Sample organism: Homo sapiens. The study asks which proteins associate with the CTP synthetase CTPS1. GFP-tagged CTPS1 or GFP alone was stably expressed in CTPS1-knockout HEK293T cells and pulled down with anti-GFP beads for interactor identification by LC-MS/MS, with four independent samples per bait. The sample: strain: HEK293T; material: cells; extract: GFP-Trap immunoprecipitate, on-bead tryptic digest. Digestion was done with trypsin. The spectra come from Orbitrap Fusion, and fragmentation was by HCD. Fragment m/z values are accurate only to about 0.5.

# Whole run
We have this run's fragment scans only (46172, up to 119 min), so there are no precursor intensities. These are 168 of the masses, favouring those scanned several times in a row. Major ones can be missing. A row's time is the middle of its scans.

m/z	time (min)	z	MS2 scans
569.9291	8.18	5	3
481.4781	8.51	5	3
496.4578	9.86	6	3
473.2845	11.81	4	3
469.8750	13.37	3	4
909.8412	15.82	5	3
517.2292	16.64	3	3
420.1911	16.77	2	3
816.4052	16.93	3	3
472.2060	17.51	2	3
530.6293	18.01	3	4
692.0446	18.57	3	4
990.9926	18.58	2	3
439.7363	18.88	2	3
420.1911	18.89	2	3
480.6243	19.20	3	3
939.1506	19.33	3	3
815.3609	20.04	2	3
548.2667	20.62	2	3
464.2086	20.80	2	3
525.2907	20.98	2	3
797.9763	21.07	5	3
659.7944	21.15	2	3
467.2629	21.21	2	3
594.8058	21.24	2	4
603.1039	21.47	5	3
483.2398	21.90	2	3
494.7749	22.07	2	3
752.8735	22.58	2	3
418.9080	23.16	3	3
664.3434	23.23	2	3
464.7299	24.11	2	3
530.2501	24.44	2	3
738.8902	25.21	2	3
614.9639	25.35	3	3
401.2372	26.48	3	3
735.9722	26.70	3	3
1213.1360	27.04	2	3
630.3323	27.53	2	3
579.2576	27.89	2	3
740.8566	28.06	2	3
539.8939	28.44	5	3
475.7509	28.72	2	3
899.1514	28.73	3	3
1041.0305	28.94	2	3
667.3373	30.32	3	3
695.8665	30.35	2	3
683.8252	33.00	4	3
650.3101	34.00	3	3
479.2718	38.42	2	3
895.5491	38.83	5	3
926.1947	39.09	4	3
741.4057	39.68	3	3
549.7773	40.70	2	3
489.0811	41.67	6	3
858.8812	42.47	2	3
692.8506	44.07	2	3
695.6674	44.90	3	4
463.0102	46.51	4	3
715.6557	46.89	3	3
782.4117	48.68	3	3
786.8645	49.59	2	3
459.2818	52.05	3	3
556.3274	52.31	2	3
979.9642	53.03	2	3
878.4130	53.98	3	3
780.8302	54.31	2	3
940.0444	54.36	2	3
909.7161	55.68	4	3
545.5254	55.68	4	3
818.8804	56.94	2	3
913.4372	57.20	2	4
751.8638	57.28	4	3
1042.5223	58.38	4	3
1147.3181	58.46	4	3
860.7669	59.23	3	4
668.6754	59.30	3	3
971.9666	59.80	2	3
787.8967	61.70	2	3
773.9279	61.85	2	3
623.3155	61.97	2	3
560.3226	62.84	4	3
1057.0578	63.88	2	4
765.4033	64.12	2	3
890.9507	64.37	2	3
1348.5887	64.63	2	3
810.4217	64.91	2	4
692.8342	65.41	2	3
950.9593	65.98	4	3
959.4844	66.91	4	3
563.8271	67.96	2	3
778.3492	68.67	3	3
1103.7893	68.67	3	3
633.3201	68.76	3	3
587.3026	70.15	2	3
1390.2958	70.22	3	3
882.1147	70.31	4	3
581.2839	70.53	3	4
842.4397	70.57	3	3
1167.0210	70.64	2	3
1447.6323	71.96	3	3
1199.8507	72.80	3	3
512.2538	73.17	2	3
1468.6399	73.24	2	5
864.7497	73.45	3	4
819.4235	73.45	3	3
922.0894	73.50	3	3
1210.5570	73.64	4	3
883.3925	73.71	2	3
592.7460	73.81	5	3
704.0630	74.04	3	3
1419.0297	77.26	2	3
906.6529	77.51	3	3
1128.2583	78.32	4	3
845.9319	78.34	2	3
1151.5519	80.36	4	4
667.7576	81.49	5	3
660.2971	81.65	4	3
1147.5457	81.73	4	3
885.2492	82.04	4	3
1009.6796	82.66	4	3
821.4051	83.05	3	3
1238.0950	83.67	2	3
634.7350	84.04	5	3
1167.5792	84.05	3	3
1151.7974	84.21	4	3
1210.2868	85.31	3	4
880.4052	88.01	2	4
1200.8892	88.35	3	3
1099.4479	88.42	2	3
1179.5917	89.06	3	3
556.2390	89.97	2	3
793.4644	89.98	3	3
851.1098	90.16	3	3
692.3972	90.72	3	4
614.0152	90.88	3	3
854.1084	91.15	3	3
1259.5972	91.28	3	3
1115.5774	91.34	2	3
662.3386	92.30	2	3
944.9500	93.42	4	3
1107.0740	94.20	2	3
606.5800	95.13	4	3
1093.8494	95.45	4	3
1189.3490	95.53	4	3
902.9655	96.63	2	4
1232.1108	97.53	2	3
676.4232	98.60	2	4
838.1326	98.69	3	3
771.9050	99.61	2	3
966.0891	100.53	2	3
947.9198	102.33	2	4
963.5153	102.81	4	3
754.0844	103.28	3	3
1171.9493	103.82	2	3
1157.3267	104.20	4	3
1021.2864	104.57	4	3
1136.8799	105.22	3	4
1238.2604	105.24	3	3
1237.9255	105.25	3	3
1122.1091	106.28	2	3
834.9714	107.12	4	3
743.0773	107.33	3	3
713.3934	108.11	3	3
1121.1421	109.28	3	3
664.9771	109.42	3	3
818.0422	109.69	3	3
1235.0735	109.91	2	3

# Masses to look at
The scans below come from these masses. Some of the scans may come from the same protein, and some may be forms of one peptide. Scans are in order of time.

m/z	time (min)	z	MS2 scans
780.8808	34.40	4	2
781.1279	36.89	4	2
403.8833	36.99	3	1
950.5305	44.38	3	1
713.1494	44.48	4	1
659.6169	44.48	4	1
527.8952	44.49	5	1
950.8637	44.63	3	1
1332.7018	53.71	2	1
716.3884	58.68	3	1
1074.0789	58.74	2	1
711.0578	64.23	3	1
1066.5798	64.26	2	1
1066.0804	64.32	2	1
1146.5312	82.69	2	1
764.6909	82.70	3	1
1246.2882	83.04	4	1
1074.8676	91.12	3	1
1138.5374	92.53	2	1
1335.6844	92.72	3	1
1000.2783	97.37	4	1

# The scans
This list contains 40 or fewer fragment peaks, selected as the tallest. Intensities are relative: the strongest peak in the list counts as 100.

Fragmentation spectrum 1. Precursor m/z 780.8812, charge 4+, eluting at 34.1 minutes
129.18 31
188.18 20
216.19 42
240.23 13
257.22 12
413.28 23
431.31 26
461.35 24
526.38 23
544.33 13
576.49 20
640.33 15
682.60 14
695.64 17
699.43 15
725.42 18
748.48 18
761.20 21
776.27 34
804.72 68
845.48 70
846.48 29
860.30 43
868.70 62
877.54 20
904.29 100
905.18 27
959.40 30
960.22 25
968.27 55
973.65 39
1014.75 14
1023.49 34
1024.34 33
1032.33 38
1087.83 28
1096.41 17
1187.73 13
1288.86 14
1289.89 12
Shortlist:
1. NTNTINNGTQQQAQSMTTTIKPGDDWKK 0.99
From: Probable ATP-dependent RNA helicase DDX6 (DDX6, P26196)
Labelled peaks: y16(2+) (904.29) | y7 (845.48) | y14(2+) (804.72) | y15(2+) (868.70) | y17(2+) (968.27) | b2 (216.19) | y8 (973.65) | y18(2+) (1032.33) | y1-H2O (129.18) | y7 iso1 (846.48) | b4 (431.31) | y3 (461.35) | b5-H2O (526.38) | b4-H2O (413.28) | y13(2+) (761.20) | a2 (188.18) | y4 (576.49) | y6 (748.48) | y19(2+) (1096.41) | y12(2+) (695.64) | y11 (1288.86) | b5 (544.33) | y10 (1187.73) | y2-H2O (257.22) | y11 iso1 (1289.89)

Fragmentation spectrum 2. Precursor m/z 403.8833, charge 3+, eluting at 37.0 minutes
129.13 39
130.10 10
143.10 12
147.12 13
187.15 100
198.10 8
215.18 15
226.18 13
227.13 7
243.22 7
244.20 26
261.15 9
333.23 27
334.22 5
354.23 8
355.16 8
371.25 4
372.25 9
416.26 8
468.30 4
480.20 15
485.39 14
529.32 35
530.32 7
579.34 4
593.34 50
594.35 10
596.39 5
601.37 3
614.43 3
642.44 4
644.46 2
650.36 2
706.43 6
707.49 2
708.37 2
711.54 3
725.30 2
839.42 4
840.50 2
Shortlist: unidentified

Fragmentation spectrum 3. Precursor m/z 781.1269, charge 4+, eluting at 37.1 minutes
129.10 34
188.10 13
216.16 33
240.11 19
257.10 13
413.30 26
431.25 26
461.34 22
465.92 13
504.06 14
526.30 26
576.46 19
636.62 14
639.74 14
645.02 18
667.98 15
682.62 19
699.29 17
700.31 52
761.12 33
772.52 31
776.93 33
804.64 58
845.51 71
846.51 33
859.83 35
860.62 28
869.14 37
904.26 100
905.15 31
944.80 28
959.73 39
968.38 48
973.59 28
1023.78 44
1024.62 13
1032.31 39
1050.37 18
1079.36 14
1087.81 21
Against scan 1, the neutral mass is about 0.98 Da heavier. Shared peaks include that scan's y4, y7, y8, y13(2+), y14(2+), y15(2+), y16(2+) and y18(2+).
Shortlist:
1. NTNTINNGTQQQAQ[+0.9840]SMTTTIKPGDDWKK 0.55
2. NTNTINN[+0.9840]GTQQQAQSMTTTIKPGDDWKK 0.15
3. NTNTINNGTQQQ[+0.9840]AQSMTTTIKPGDDWKK 0.10
From: Probable ATP-dependent RNA helicase DDX6 (DDX6, P26196)
Labelled peaks (best match): y16(2+) (904.26) | y7 (845.51) | y14(2+) (804.64) | b18(2+) or y17(2+) (968.38) | y18(2+) (1032.31) | y15(2+) (869.14) | y1-H2O (129.10) | y7 iso1 (846.51) | b2 (216.16) | y13(2+) (761.12) | parent-H2O(4+) (776.93) | b7 (772.52) | y8 (973.59) | b5-H2O (526.30) | b4-H2O (413.30) | b4 (431.25) | y3 (461.34) | y19-H2O(2+) (1087.81) | y4 (576.46) | y11(2+) (645.02) | b9(2+) (465.92) | a2 (188.10)

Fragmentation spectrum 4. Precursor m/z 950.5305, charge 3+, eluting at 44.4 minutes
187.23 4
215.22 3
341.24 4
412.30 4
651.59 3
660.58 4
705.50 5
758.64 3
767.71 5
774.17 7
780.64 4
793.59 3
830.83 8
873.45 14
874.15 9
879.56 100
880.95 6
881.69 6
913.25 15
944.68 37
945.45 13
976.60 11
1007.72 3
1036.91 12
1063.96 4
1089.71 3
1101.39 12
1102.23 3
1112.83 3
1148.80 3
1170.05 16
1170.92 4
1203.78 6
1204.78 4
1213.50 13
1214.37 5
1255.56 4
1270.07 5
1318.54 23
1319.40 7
Shortlist:
1. LTPLSHEVISRQATINIGTIGHVAHGK 0.99
From: Eukaryotic translation initiation factor 2 subunit 3 (EIF2S3, P41091) (or a close relative)
Labelled peaks: y25(3+) (879.56) | parent-H2O(3+) (944.68) | y25(2+) (1318.54) | y22(2+) or b22(2+) (1170.05) | y26(3+) (913.25) | y23(2+) (1213.50) | y21(2+) (1101.39) | y20(2+) (1036.91) | y10 (976.60) | y12 (1203.78) | b16(2+) (880.95) | y7 (705.50) | b14(2+) (767.71) | y3 (341.24) | y12 iso1 (1204.78) | y4 (412.30) | b2 (215.22) | b14-H2O(2+) (758.64) | b19-H2O(2+) (1007.72) | y11 (1089.71)

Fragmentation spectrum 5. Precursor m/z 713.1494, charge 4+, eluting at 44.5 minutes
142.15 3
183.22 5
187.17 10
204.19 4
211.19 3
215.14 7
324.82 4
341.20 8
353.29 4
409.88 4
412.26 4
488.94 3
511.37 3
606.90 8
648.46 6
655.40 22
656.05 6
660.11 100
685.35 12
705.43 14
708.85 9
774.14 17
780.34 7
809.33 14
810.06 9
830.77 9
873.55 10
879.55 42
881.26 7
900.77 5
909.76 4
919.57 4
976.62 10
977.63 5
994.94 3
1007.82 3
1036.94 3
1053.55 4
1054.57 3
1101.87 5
Same neutral mass as scan 4, in a different charge state and at about the same time. Shared peaks include that scan's b2, b16(2+), y3, y4, y7, y10 and y25(3+).
Shortlist:
1. LTPLSHEVISRQATINIGTIGHVAHGK 0.99
From: Eukaryotic translation initiation factor 2 subunit 3 (EIF2S3, P41091) (or a close relative)
Labelled peaks: y25(3+) (879.55) | y16(2+) or y23(3+) (809.33) | y7 (705.43) | a2 or y2-NH3 (187.17) | y25-H2O(3+) or y25-NH3(3+) (873.55) | y10 (976.62) | parent-H2O(4+) (708.85) | y3 (341.20) | b16(2+) (881.26) | b2 (215.14) | y6 (648.46) | y10 iso1 (977.63) | b21(2+) (1101.87) | y6(2+) (324.82) | y8(2+) (409.88) | y7(2+) (353.29) | y2 (204.19) | y9 (919.57) | y4 (412.26) | y5 (511.37) | y10(2+) (488.94)

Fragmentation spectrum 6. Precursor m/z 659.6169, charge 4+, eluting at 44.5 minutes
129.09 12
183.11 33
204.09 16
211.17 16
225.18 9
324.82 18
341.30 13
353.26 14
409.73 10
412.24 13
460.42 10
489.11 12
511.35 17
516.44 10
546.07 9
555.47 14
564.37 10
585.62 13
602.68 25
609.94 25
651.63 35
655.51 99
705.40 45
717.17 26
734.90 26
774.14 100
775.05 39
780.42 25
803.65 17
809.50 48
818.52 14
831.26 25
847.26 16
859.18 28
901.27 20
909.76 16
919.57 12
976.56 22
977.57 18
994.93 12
Compared with scan 5, this peptide measures about 214.13 Da lighter. The peaks in common include scan 5's y4, y5, y6(2+), y7, y7(2+), y8(2+), y9 and y10. Moved by the same mass, divided by the ion's charge: that scan's b16(2+) to 774.14 (b14(2+) here), b21(2+) to 994.93 (b19(2+) here).
Shortlist:
1. PLSHEVISRQATINIGTIGHVAHGK 0.99
From: Eukaryotic translation initiation factor 2 subunit 3 (EIF2S3, P41091) (or a close relative)
Labelled peaks: b14(2+) (774.14) | parent-H2O(4+) (655.51) | y7 (705.40) | b12-H2O(2+) (651.63) | a2 (183.11) | b16(2+) (859.18) | b13(2+) (717.17) | y22(3+) (780.42) | y12(2+) (602.68) | b11(2+) (609.94) | y10 (976.56) | y6(2+) (324.82) | y10 iso1 (977.57) | y5 (511.35) | y2 (204.09) | b2 (211.17) | b17(2+) (909.76) | y8 (818.52) | y7(2+) (353.26) | y3 (341.30) | y4 (412.24) | y9 (919.57) | b19(2+) (994.93) | y1-H2O (129.09) | y9(2+) (460.42) | b5 (564.37) | b14(3+) (516.44) | y8(2+) (409.73)

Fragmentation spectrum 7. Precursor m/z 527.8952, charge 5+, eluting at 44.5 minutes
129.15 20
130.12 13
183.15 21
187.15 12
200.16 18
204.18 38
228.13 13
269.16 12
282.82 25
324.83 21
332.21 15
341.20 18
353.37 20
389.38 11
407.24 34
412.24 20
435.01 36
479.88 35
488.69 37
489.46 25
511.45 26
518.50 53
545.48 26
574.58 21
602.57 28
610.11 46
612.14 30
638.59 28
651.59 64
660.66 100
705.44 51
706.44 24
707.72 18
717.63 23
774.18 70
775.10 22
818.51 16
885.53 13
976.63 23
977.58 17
Same neutral mass as scan 6, at another charge and at about the same time. Shared peaks include that scan's y4, y5, y6(2+), y7, y7(2+), y8, y10 and y12(2+).
Shortlist:
1. PLSHEVISRQATINIGTIGHVAHGK 0.99
From: Eukaryotic translation initiation factor 2 subunit 3 (EIF2S3, P41091) (or a close relative)
Labelled peaks: b12(2+) (660.66) | b14(2+) (774.18) | b12-H2O(2+) (651.59) | y7 (705.44) | b11(2+) (610.11) | y2 (204.18) | a4 or b11(3+) (407.24) | y12(2+) (602.57) | y11(2+) (545.48) | y5 (511.45) | b5(2+) (282.82) | y7 iso1 (706.44) | y10 (976.63) | b10(2+) (574.58) | a2 (183.15) | y6(2+) (324.83) | y1-H2O (129.15) | y4 (412.24) | y7(2+) (353.37) | y3 (341.20) | y10 iso1 (977.58) | y8 (818.51) | b6(2+) (332.21) | y2-NH3 (187.15)

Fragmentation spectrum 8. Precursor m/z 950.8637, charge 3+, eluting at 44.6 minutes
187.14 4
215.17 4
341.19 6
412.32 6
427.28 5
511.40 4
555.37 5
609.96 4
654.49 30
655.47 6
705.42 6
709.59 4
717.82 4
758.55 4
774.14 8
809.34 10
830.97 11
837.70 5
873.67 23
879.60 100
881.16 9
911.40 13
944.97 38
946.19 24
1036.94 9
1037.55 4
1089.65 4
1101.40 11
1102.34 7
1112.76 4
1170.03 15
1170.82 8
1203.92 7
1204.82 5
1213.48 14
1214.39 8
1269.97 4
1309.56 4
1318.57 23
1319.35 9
Shortlist:
1. LTPLSHEVISRQATINIGTIGHVAHGK with an M+1 precursor 0.85
2. LTPLSHEVISRQATIN[+0.9840]IGTIGHVAHGK 0.10
From: Eukaryotic translation initiation factor 2 subunit 3 (EIF2S3, P41091) (or a close relative)
Labelled peaks (best match): y25(3+) (879.60) | parent-H2O(3+) (944.97) | y25(2+) (1318.57) | y22(2+) or b22(2+) (1170.03) | y23(2+) (1213.48) | y21(2+) (1101.40) | y16(2+) or y23(3+) (809.34) | b16(2+) (881.16) | y20(2+) (1036.94) | y7 (705.42) | y3 (341.19) | y4 (412.32) | y11 (1089.65) | b14-H2O(2+) (758.55) | b2 (215.17) | y5 (511.40) | y14(2+) (709.59) | y24(2+) (1269.97)

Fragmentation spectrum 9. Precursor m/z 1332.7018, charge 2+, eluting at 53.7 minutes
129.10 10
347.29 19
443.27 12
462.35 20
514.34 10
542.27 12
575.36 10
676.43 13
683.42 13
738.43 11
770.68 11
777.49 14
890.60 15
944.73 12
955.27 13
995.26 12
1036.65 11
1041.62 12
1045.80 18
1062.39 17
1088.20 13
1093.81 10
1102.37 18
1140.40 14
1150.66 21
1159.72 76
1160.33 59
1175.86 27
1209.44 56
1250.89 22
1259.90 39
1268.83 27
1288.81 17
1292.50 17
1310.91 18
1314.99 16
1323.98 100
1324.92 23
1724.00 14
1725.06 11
Shortlist:
1. AGGEAGVTLGQPHLSRQDLTTLDVTK 0.99
From: Eukaryotic translation initiation factor 2 subunit 3 (EIF2S3, P41091) (or a close relative)
Labelled peaks: parent-H2O(2+) (1323.98) | b23(2+) (1159.72) | b24(2+) (1209.44) | b25(2+) or y24-H2O(2+) (1259.90) | y24(2+) (1268.83) | y22(2+) (1175.86) | y4 (462.35) | y3 (347.29) | b22(2+) (1102.37) | b21(2+) (1045.80) | y19(2+) (1062.39) | b14 (1288.81) | y8 (890.60) | y21(2+) (1140.40) | y15 (1724.00) | y7 (777.49) | y17(2+) (955.27) | y6 (676.43) | b6 (443.27) | b20(2+) (995.26) | b19(2+) (944.73) | b7 (542.27) | y15 iso1 (1725.06) | b9-H2O (738.43) | y5 (575.36) | b2 (129.10) | a7 (514.34)

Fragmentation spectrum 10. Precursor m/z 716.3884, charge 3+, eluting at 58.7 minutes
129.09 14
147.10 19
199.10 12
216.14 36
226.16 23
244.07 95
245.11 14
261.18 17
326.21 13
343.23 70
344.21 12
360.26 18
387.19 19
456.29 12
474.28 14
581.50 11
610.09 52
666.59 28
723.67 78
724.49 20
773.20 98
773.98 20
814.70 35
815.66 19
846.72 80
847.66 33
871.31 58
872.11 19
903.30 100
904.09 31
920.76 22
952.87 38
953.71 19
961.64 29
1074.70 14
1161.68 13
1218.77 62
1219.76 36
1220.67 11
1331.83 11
Shortlist:
1. NEVLM[+15.9949]VNIGSLSTGGRVSAVK 0.99
From: Eukaryotic translation initiation factor 2 subunit 3 (EIF2S3, P41091) (or a close relative)
Labelled peaks: y18(2+) (903.30) | y16(2+) (773.20) | b2 (244.07) | y17(2+) (846.72) | y15(2+) (723.67) | b3 (343.23) | y13 (1218.77) | y13(2+) (610.09) | y19(2+) (952.87) | a2 (216.14) | y13 iso1 (1219.76) | y10 (961.64) | y14(2+) (666.59) | b2-H2O (226.16) | y4-NH3 or y8(2+) (387.19) | y1 (147.10) | y11 (1074.70) | y1-H2O (129.09) | b3-NH3 (326.21) | y12 (1161.68) | b4 (456.29) | y14 (1331.83) | y12(2+) (581.50)

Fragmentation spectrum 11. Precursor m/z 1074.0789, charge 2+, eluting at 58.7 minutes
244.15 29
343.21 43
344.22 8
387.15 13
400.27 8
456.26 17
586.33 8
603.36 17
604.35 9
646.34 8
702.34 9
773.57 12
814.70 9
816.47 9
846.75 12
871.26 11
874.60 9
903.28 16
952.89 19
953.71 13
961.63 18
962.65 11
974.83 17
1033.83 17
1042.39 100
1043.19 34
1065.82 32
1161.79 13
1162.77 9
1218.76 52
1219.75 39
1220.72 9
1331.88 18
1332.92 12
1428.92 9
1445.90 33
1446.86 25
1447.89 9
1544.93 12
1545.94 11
The same neutral mass as scan 10, in a different charge state and at about the same time. Recurring here: that scan's b4, y10, y12, y13, y14, y17(2+), y18(2+) and y19(2+).
Shortlist:
1. NEVLM[+15.9949]VNIGSLSTGGRVSAVK 0.99
From: Eukaryotic translation initiation factor 2 subunit 3 (EIF2S3, P41091) (or a close relative)
Labelled peaks: y13 (1218.76) | b3 (343.21) | y13 iso1 (1219.75) | y15 (1445.90) | b2 (244.15) | y15 iso1 (1446.86) | y19(2+) (952.89) | y14 (1331.88) | y10 (961.63) | b4 (456.26) | b5 (603.36) | y18(2+) (903.28) | y12 (1161.79) | y14 iso1 (1332.92) | y16 (1544.93) | y8 (773.57) | y17(2+) (846.75) | y16 iso1 (1545.94) | y10 iso1 (962.65) | b7 (816.47) | y15-NH3 (1428.92) | b6 (702.34) | b5 iso1 (604.35) | y12 iso1 (1162.77) | y9 (874.60) | b5-NH3 (586.33)

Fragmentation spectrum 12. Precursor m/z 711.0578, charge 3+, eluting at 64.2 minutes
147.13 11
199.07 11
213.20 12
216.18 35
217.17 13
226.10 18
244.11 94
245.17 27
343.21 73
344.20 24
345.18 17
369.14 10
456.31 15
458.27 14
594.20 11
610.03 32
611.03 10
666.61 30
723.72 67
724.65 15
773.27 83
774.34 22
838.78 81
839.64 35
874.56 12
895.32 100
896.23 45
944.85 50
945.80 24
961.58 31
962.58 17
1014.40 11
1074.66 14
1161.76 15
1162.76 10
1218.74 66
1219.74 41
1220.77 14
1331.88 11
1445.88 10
Against scan 11, this peptide measures about 15.99 Da lighter. Shared peaks include that scan's b3, b4, y9, y10, y12, y13, y14 and y15. Shifted by that mass, divided by the ion's charge: that scan's y17(2+) to 838.78, y18(2+) to 895.32, y19(2+) to 944.85.
Shortlist:
1. NEVLMVNIGSLSTGGRVSAVK 0.99
From: Eukaryotic translation initiation factor 2 subunit 3 (EIF2S3, P41091) (or a close relative)
Labelled peaks: y18(2+) (895.32) | b2 (244.11) | y16(2+) (773.27) | y17(2+) (838.78) | b3 (343.21) | y15(2+) (723.72) | y13 (1218.74) | y19(2+) (944.85) | y13 iso1 (1219.74) | a2 (216.18) | y13(2+) (610.03) | y10 (961.58) | y14(2+) (666.61) | b2-H2O (226.10) | y10 iso1 (962.58) | y12 (1161.76) | b4 (456.31) | y11 (1074.66) | y9 (874.56) | y14 (1331.88) | y1 (147.13) | y15 (1445.88) | y12 iso1 (1162.76)

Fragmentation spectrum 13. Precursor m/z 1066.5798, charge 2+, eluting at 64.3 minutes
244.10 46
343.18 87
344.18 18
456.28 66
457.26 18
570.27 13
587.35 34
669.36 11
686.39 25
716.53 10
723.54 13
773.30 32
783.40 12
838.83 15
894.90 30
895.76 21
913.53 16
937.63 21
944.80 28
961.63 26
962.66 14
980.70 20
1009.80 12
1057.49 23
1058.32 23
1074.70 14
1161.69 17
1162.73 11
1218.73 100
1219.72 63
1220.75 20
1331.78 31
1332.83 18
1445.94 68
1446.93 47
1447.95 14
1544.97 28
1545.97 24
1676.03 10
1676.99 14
Shortlist:
1. NEVLMVNIGSLSTGGRVSAVK with an M+1 precursor 0.99
From: Eukaryotic translation initiation factor 2 subunit 3 (EIF2S3, P41091) (or a close relative)
Labelled peaks: y13 (1218.73) | b3 (343.18) | y15 (1445.94) | b4 (456.28) | y13 iso1 (1219.72) | y15 iso1 (1446.93) | b2 (244.10) | b5 (587.35) | y16(2+) or y8 (773.30) | y14 (1331.78) | y18(2+) (894.90) | y19(2+) (944.80) | y16 (1544.97) | y10 (961.63) | b6 (686.39) | y16 iso1 (1545.97) | b4 iso1 (457.26) | y14 iso1 (1332.83) | y12 (1161.69) | b8 (913.53) | y17(2+) (838.83) | y10 iso1 (962.66) | y11 (1074.70) | y15(2+) (723.54) | b5-NH3 (570.27) | b7-NH3 (783.40) | y12 iso1 (1162.73) | b6-NH3 (669.36) | y7 (716.53) | y17 (1676.03)

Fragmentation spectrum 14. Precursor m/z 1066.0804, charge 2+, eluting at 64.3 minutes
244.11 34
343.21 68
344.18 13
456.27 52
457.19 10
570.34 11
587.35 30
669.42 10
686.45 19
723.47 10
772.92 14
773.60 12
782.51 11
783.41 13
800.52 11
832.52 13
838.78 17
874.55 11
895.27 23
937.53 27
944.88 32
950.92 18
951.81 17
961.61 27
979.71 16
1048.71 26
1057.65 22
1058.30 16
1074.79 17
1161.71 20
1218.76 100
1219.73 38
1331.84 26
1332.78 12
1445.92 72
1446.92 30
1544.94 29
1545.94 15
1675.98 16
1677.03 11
The same neutral mass as scan 12, at another charge and at about the same time. Shared peaks include that scan's y13, y14, y15, y15(2+), y16(2+), y17(2+), y18(2+) and y19(2+).
Shortlist:
1. NEVLMVNIGSLSTGGRVSAVK 0.99
From: Eukaryotic translation initiation factor 2 subunit 3 (EIF2S3, P41091) (or a close relative)
Labelled peaks: y13 (1218.76) | y15 (1445.92) | b3 (343.21) | b4 (456.27) | y13 iso1 (1219.73) | b2 (244.11) | y19(2+) (944.88) | y15 iso1 (1446.92) | b5 (587.35) | y16 (1544.94) | y10 (961.61) | y14 (1331.84) | y18(2+) (895.27) | y12 (1161.71) | b6 (686.45) | y11 (1074.79) | y17(2+) (838.78) | y17 (1675.98) | y16 iso1 (1545.94) | y16(2+) (772.92) | b7-NH3 (783.41) | y8 (773.60) | y14 iso1 (1332.78) | b5-NH3 (570.34) | b7 (800.52) | y9 (874.55) | y17 iso1 (1677.03) | b7-H2O (782.51) | b6-NH3 (669.42) | y15(2+) (723.47) | b4 iso1 (457.19)

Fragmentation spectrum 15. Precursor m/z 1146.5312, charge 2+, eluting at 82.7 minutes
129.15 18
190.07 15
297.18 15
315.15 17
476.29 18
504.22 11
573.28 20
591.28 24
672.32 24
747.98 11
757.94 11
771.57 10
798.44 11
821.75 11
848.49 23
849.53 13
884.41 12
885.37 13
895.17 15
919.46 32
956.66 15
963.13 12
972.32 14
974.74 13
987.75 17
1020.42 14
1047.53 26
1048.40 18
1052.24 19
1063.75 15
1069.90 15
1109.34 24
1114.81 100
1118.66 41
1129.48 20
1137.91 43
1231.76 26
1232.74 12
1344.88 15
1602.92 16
Shortlist:
1. [+42.0106]-M[+15.9949]EGQSVEELLAKAEQDEAEK 0.99
From: Ribosome biogenesis regulatory protein homolog (RRS1, Q15050)
Labelled peaks: parent-H2O(2+) (1137.91) | y10 (1118.66) | y8 (919.46) | y9 (1047.53) | y11 (1231.76) | b5 or y5 (591.28) | b6-H2O (672.32) | y7 (848.49) | b5-H2O or y5-H2O (573.28) | y19(2+) (1052.24) | y1-H2O (129.15) | y4 (476.29) | y9 iso1 (1048.40) | y18(2+) (987.75) | y14 (1602.92) | y12 (1344.88) | y16(2+) (895.17) | b1 (190.07) | y7 iso1 (849.53) | y11 iso1 (1232.74) | b4 (504.22)

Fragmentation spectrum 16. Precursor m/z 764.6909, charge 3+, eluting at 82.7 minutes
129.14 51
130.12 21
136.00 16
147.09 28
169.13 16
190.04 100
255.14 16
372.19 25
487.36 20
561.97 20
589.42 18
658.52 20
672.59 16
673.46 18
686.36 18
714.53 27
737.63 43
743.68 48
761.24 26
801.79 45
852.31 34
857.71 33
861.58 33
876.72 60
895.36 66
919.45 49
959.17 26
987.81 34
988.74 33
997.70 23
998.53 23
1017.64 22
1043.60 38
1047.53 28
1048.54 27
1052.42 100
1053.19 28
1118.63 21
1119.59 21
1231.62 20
The same neutral mass as scan 15, at another charge and at about the same time. The peaks in common include scan 15's b1, y8, y9, y10, y11, y16(2+), y18(2+) and y19(2+).
Shortlist:
1. [+42.0106]-M[+15.9949]EGQSVEELLAKAEQDEAEK 0.99
From: Ribosome biogenesis regulatory protein homolog (RRS1, Q15050)
Labelled peaks: y19(2+) (1052.42) | b1 (190.04) | y16(2+) (895.36) | y1-H2O (129.14) | y8 (919.45) | y14(2+) (801.79) | y13(2+) (737.63) | y18(2+) (987.81) | y9 (1047.53) | y1 (147.09) | y17(2+) (959.17) | y10 (1118.63) | y11 (1231.62)

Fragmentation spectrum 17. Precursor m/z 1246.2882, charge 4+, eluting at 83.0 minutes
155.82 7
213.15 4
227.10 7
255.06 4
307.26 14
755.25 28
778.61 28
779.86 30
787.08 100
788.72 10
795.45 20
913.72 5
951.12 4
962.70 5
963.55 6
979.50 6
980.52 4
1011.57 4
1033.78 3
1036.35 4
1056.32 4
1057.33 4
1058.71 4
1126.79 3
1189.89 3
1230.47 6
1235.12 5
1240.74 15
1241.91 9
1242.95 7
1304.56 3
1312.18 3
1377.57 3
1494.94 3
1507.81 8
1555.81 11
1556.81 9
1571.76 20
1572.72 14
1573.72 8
Shortlist: none found

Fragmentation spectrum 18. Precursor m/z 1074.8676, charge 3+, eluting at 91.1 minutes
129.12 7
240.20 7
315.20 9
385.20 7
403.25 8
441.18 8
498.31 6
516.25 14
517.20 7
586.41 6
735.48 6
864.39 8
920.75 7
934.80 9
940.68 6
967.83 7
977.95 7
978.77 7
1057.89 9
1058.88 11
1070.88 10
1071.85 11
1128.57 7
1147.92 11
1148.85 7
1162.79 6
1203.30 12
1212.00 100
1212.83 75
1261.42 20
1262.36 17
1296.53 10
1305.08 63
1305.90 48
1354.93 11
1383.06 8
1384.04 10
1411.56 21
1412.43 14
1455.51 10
Shortlist:
1. [+42.0106]-ASGGSGGVSVPALWSEVNRYGQNGDFTRALK 0.90
From: Signal recognition particle subunit SRP72 (SRP72, O76094)
Labelled peaks: y21(2+) (1212.00) | y23(2+) (1305.08) | y26(2+) (1411.56) | y22(2+) (1261.42) | b7 (516.25) | y18(2+) (1070.88) | b4 (315.20) | y16(2+) (934.80) | b6-H2O (441.18) | y25(2+) (1383.06) | y1-H2O (129.12) | b3-H2O (240.20) | y17(2+) (977.95) | y6 (735.48) | b7-H2O (498.31)

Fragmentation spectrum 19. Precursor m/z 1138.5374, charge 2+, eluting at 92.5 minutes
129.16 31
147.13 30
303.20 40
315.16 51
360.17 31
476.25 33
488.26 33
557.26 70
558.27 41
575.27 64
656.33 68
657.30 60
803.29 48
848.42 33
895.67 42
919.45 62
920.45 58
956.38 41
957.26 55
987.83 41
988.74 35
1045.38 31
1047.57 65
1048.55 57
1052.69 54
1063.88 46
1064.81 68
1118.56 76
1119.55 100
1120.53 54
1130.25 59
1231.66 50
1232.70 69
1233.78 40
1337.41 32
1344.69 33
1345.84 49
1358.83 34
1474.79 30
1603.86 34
Compared with scan 15, this peptide measures about 15.99 Da lighter. Recurring here: scan 15's y4, y7, y8, y9, y10, y11, y12 and y18(2+). Shifted by that mass: scan 15's b4 to 488.26.
Shortlist:
1. [+42.0106]-MEGQSVEELLAKAEQDEAEK 0.99
From: Ribosome biogenesis regulatory protein homolog (RRS1, Q15050)
Labelled peaks: y10 (1118.56) | b5-H2O (557.26) | b6-H2O (656.33) | y9 (1047.57) | b5 (575.27) | y8 (919.45) | y11 (1231.66) | b7 (803.29) | y18(2+) (987.83) | b2 (303.20) | y4 (476.25) | y7 (848.42) | b4 (488.26) | y12 (1344.69) | b9 (1045.38) | b3 (360.17) | y1-H2O (129.16) | y1 (147.13)

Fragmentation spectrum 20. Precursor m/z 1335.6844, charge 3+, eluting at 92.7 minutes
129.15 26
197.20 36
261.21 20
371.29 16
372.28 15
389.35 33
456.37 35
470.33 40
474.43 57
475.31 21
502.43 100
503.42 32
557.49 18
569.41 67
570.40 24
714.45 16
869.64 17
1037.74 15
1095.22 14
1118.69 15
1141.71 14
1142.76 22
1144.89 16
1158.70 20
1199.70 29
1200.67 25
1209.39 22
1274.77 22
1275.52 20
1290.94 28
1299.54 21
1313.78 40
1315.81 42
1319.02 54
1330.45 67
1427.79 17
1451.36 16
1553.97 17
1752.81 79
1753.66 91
Shortlist:
1. KFLIPDYNDEIRQAQLQELTYLNGGSENADVPVVR 0.90
From: KH domain-containing, RNA-binding, signal transduction-associated protein 3 (KHDRBS3, O75525)
Labelled peaks: b4 (502.43) | y31(2+) (1752.81) | y5 (569.41) | a4 (474.43) | y13 (1313.78) | y4 (470.33) | b3 (389.35) | b4 iso1 (503.42) | y12 (1199.70) | y12 iso1 (1200.67) | y5 iso1 (570.40) | y11 (1142.76) | y8 (869.64) | b6 (714.45) | b3-H2O (371.29)

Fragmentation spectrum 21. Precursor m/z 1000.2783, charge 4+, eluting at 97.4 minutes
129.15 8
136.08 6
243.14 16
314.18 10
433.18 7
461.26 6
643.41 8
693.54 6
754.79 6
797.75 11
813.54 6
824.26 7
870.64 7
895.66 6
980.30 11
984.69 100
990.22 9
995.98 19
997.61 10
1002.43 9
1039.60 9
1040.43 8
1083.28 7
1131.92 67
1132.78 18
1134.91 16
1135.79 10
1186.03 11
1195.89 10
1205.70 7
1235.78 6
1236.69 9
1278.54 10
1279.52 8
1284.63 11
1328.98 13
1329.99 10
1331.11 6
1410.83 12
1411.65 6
Shortlist:
1. RELLMGIFEM[+15.9949]GWEKPSPIQEESIPIALSGRDILAR 0.55
From: Probable ATP-dependent RNA helicase DDX6 (DDX6, P26196), if the peptide is right
Labelled peaks: y21(2+) (1131.92) | parent-H2O(4+) (995.98) | y22(3+) (797.75) | b20-NH3(2+) or b20-H2O(2+) (1186.03) | y22(2+) (1195.89) | b10 (1236.69) | y19(2+) (1039.60) | a1 (129.15) | b5 (643.41) | y20(2+) (1083.28) | y19(3+) (693.54) | y21(3+) (754.79) | b7 (813.54)

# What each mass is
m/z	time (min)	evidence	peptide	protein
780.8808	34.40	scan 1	NTNTINNGTQQQAQSMTTTIKPGDDWKK	DDX6
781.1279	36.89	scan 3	NTNTINNGTQQQAQ[+0.9840]SMTTTIKPGDDWKK (site uncertain)	DDX6
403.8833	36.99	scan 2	unknown	-
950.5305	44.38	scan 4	LTPLSHEVISRQATINIGTIGHVAHGK	EIF2S3 (or a close relative)
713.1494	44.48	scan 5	LTPLSHEVISRQATINIGTIGHVAHGK	EIF2S3 (or a close relative)
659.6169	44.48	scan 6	PLSHEVISRQATINIGTIGHVAHGK	EIF2S3 (or a close relative)
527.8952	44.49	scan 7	PLSHEVISRQATINIGTIGHVAHGK	EIF2S3 (or a close relative)
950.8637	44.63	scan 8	LTPLSHEVISRQATINIGTIGHVAHGK with an M+1 precursor	EIF2S3 (or a close relative)
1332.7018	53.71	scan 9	AGGEAGVTLGQPHLSRQDLTTLDVTK	EIF2S3 (or a close relative)
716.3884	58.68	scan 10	NEVLM[+15.9949]VNIGSLSTGGRVSAVK	EIF2S3 (or a close relative)
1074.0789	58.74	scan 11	NEVLM[+15.9949]VNIGSLSTGGRVSAVK	EIF2S3 (or a close relative)
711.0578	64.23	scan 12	NEVLMVNIGSLSTGGRVSAVK	EIF2S3 (or a close relative)
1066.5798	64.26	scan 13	NEVLMVNIGSLSTGGRVSAVK with an M+1 precursor	EIF2S3 (or a close relative)
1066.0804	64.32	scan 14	NEVLMVNIGSLSTGGRVSAVK	EIF2S3 (or a close relative)
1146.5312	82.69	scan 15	[+42.0106]-M[+15.9949]EGQSVEELLAKAEQDEAEK	RRS1
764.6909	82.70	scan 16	[+42.0106]-M[+15.9949]EGQSVEELLAKAEQDEAEK	RRS1
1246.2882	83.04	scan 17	unknown	-
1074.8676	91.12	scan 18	[+42.0106]-ASGGSGGVSVPALWSEVNRYGQNGDFTRALK	SRP72
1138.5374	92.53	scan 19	[+42.0106]-MEGQSVEELLAKAEQDEAEK	RRS1
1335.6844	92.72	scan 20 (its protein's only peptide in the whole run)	KFLIPDYNDEIRQAQLQELTYLNGGSENADVPVVR	KHDRBS3 (rests on one peptide)
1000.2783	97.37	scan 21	RELLMGIFEM[+15.9949]GWEKPSPIQEESIPIALSGRDILAR (uncertain)	DDX6, if the peptide is right

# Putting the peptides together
- Scans 4, 5, 6, 7, 8, 9, 10, 11, 12, 13 and 14: 4 peptides of Eukaryotic translation initiation factor 2 subunit 3 (EIF2S3, P41091). These scans cover residues 2-54 and 401-421 of its 472 residues. Each could also come from a close relative.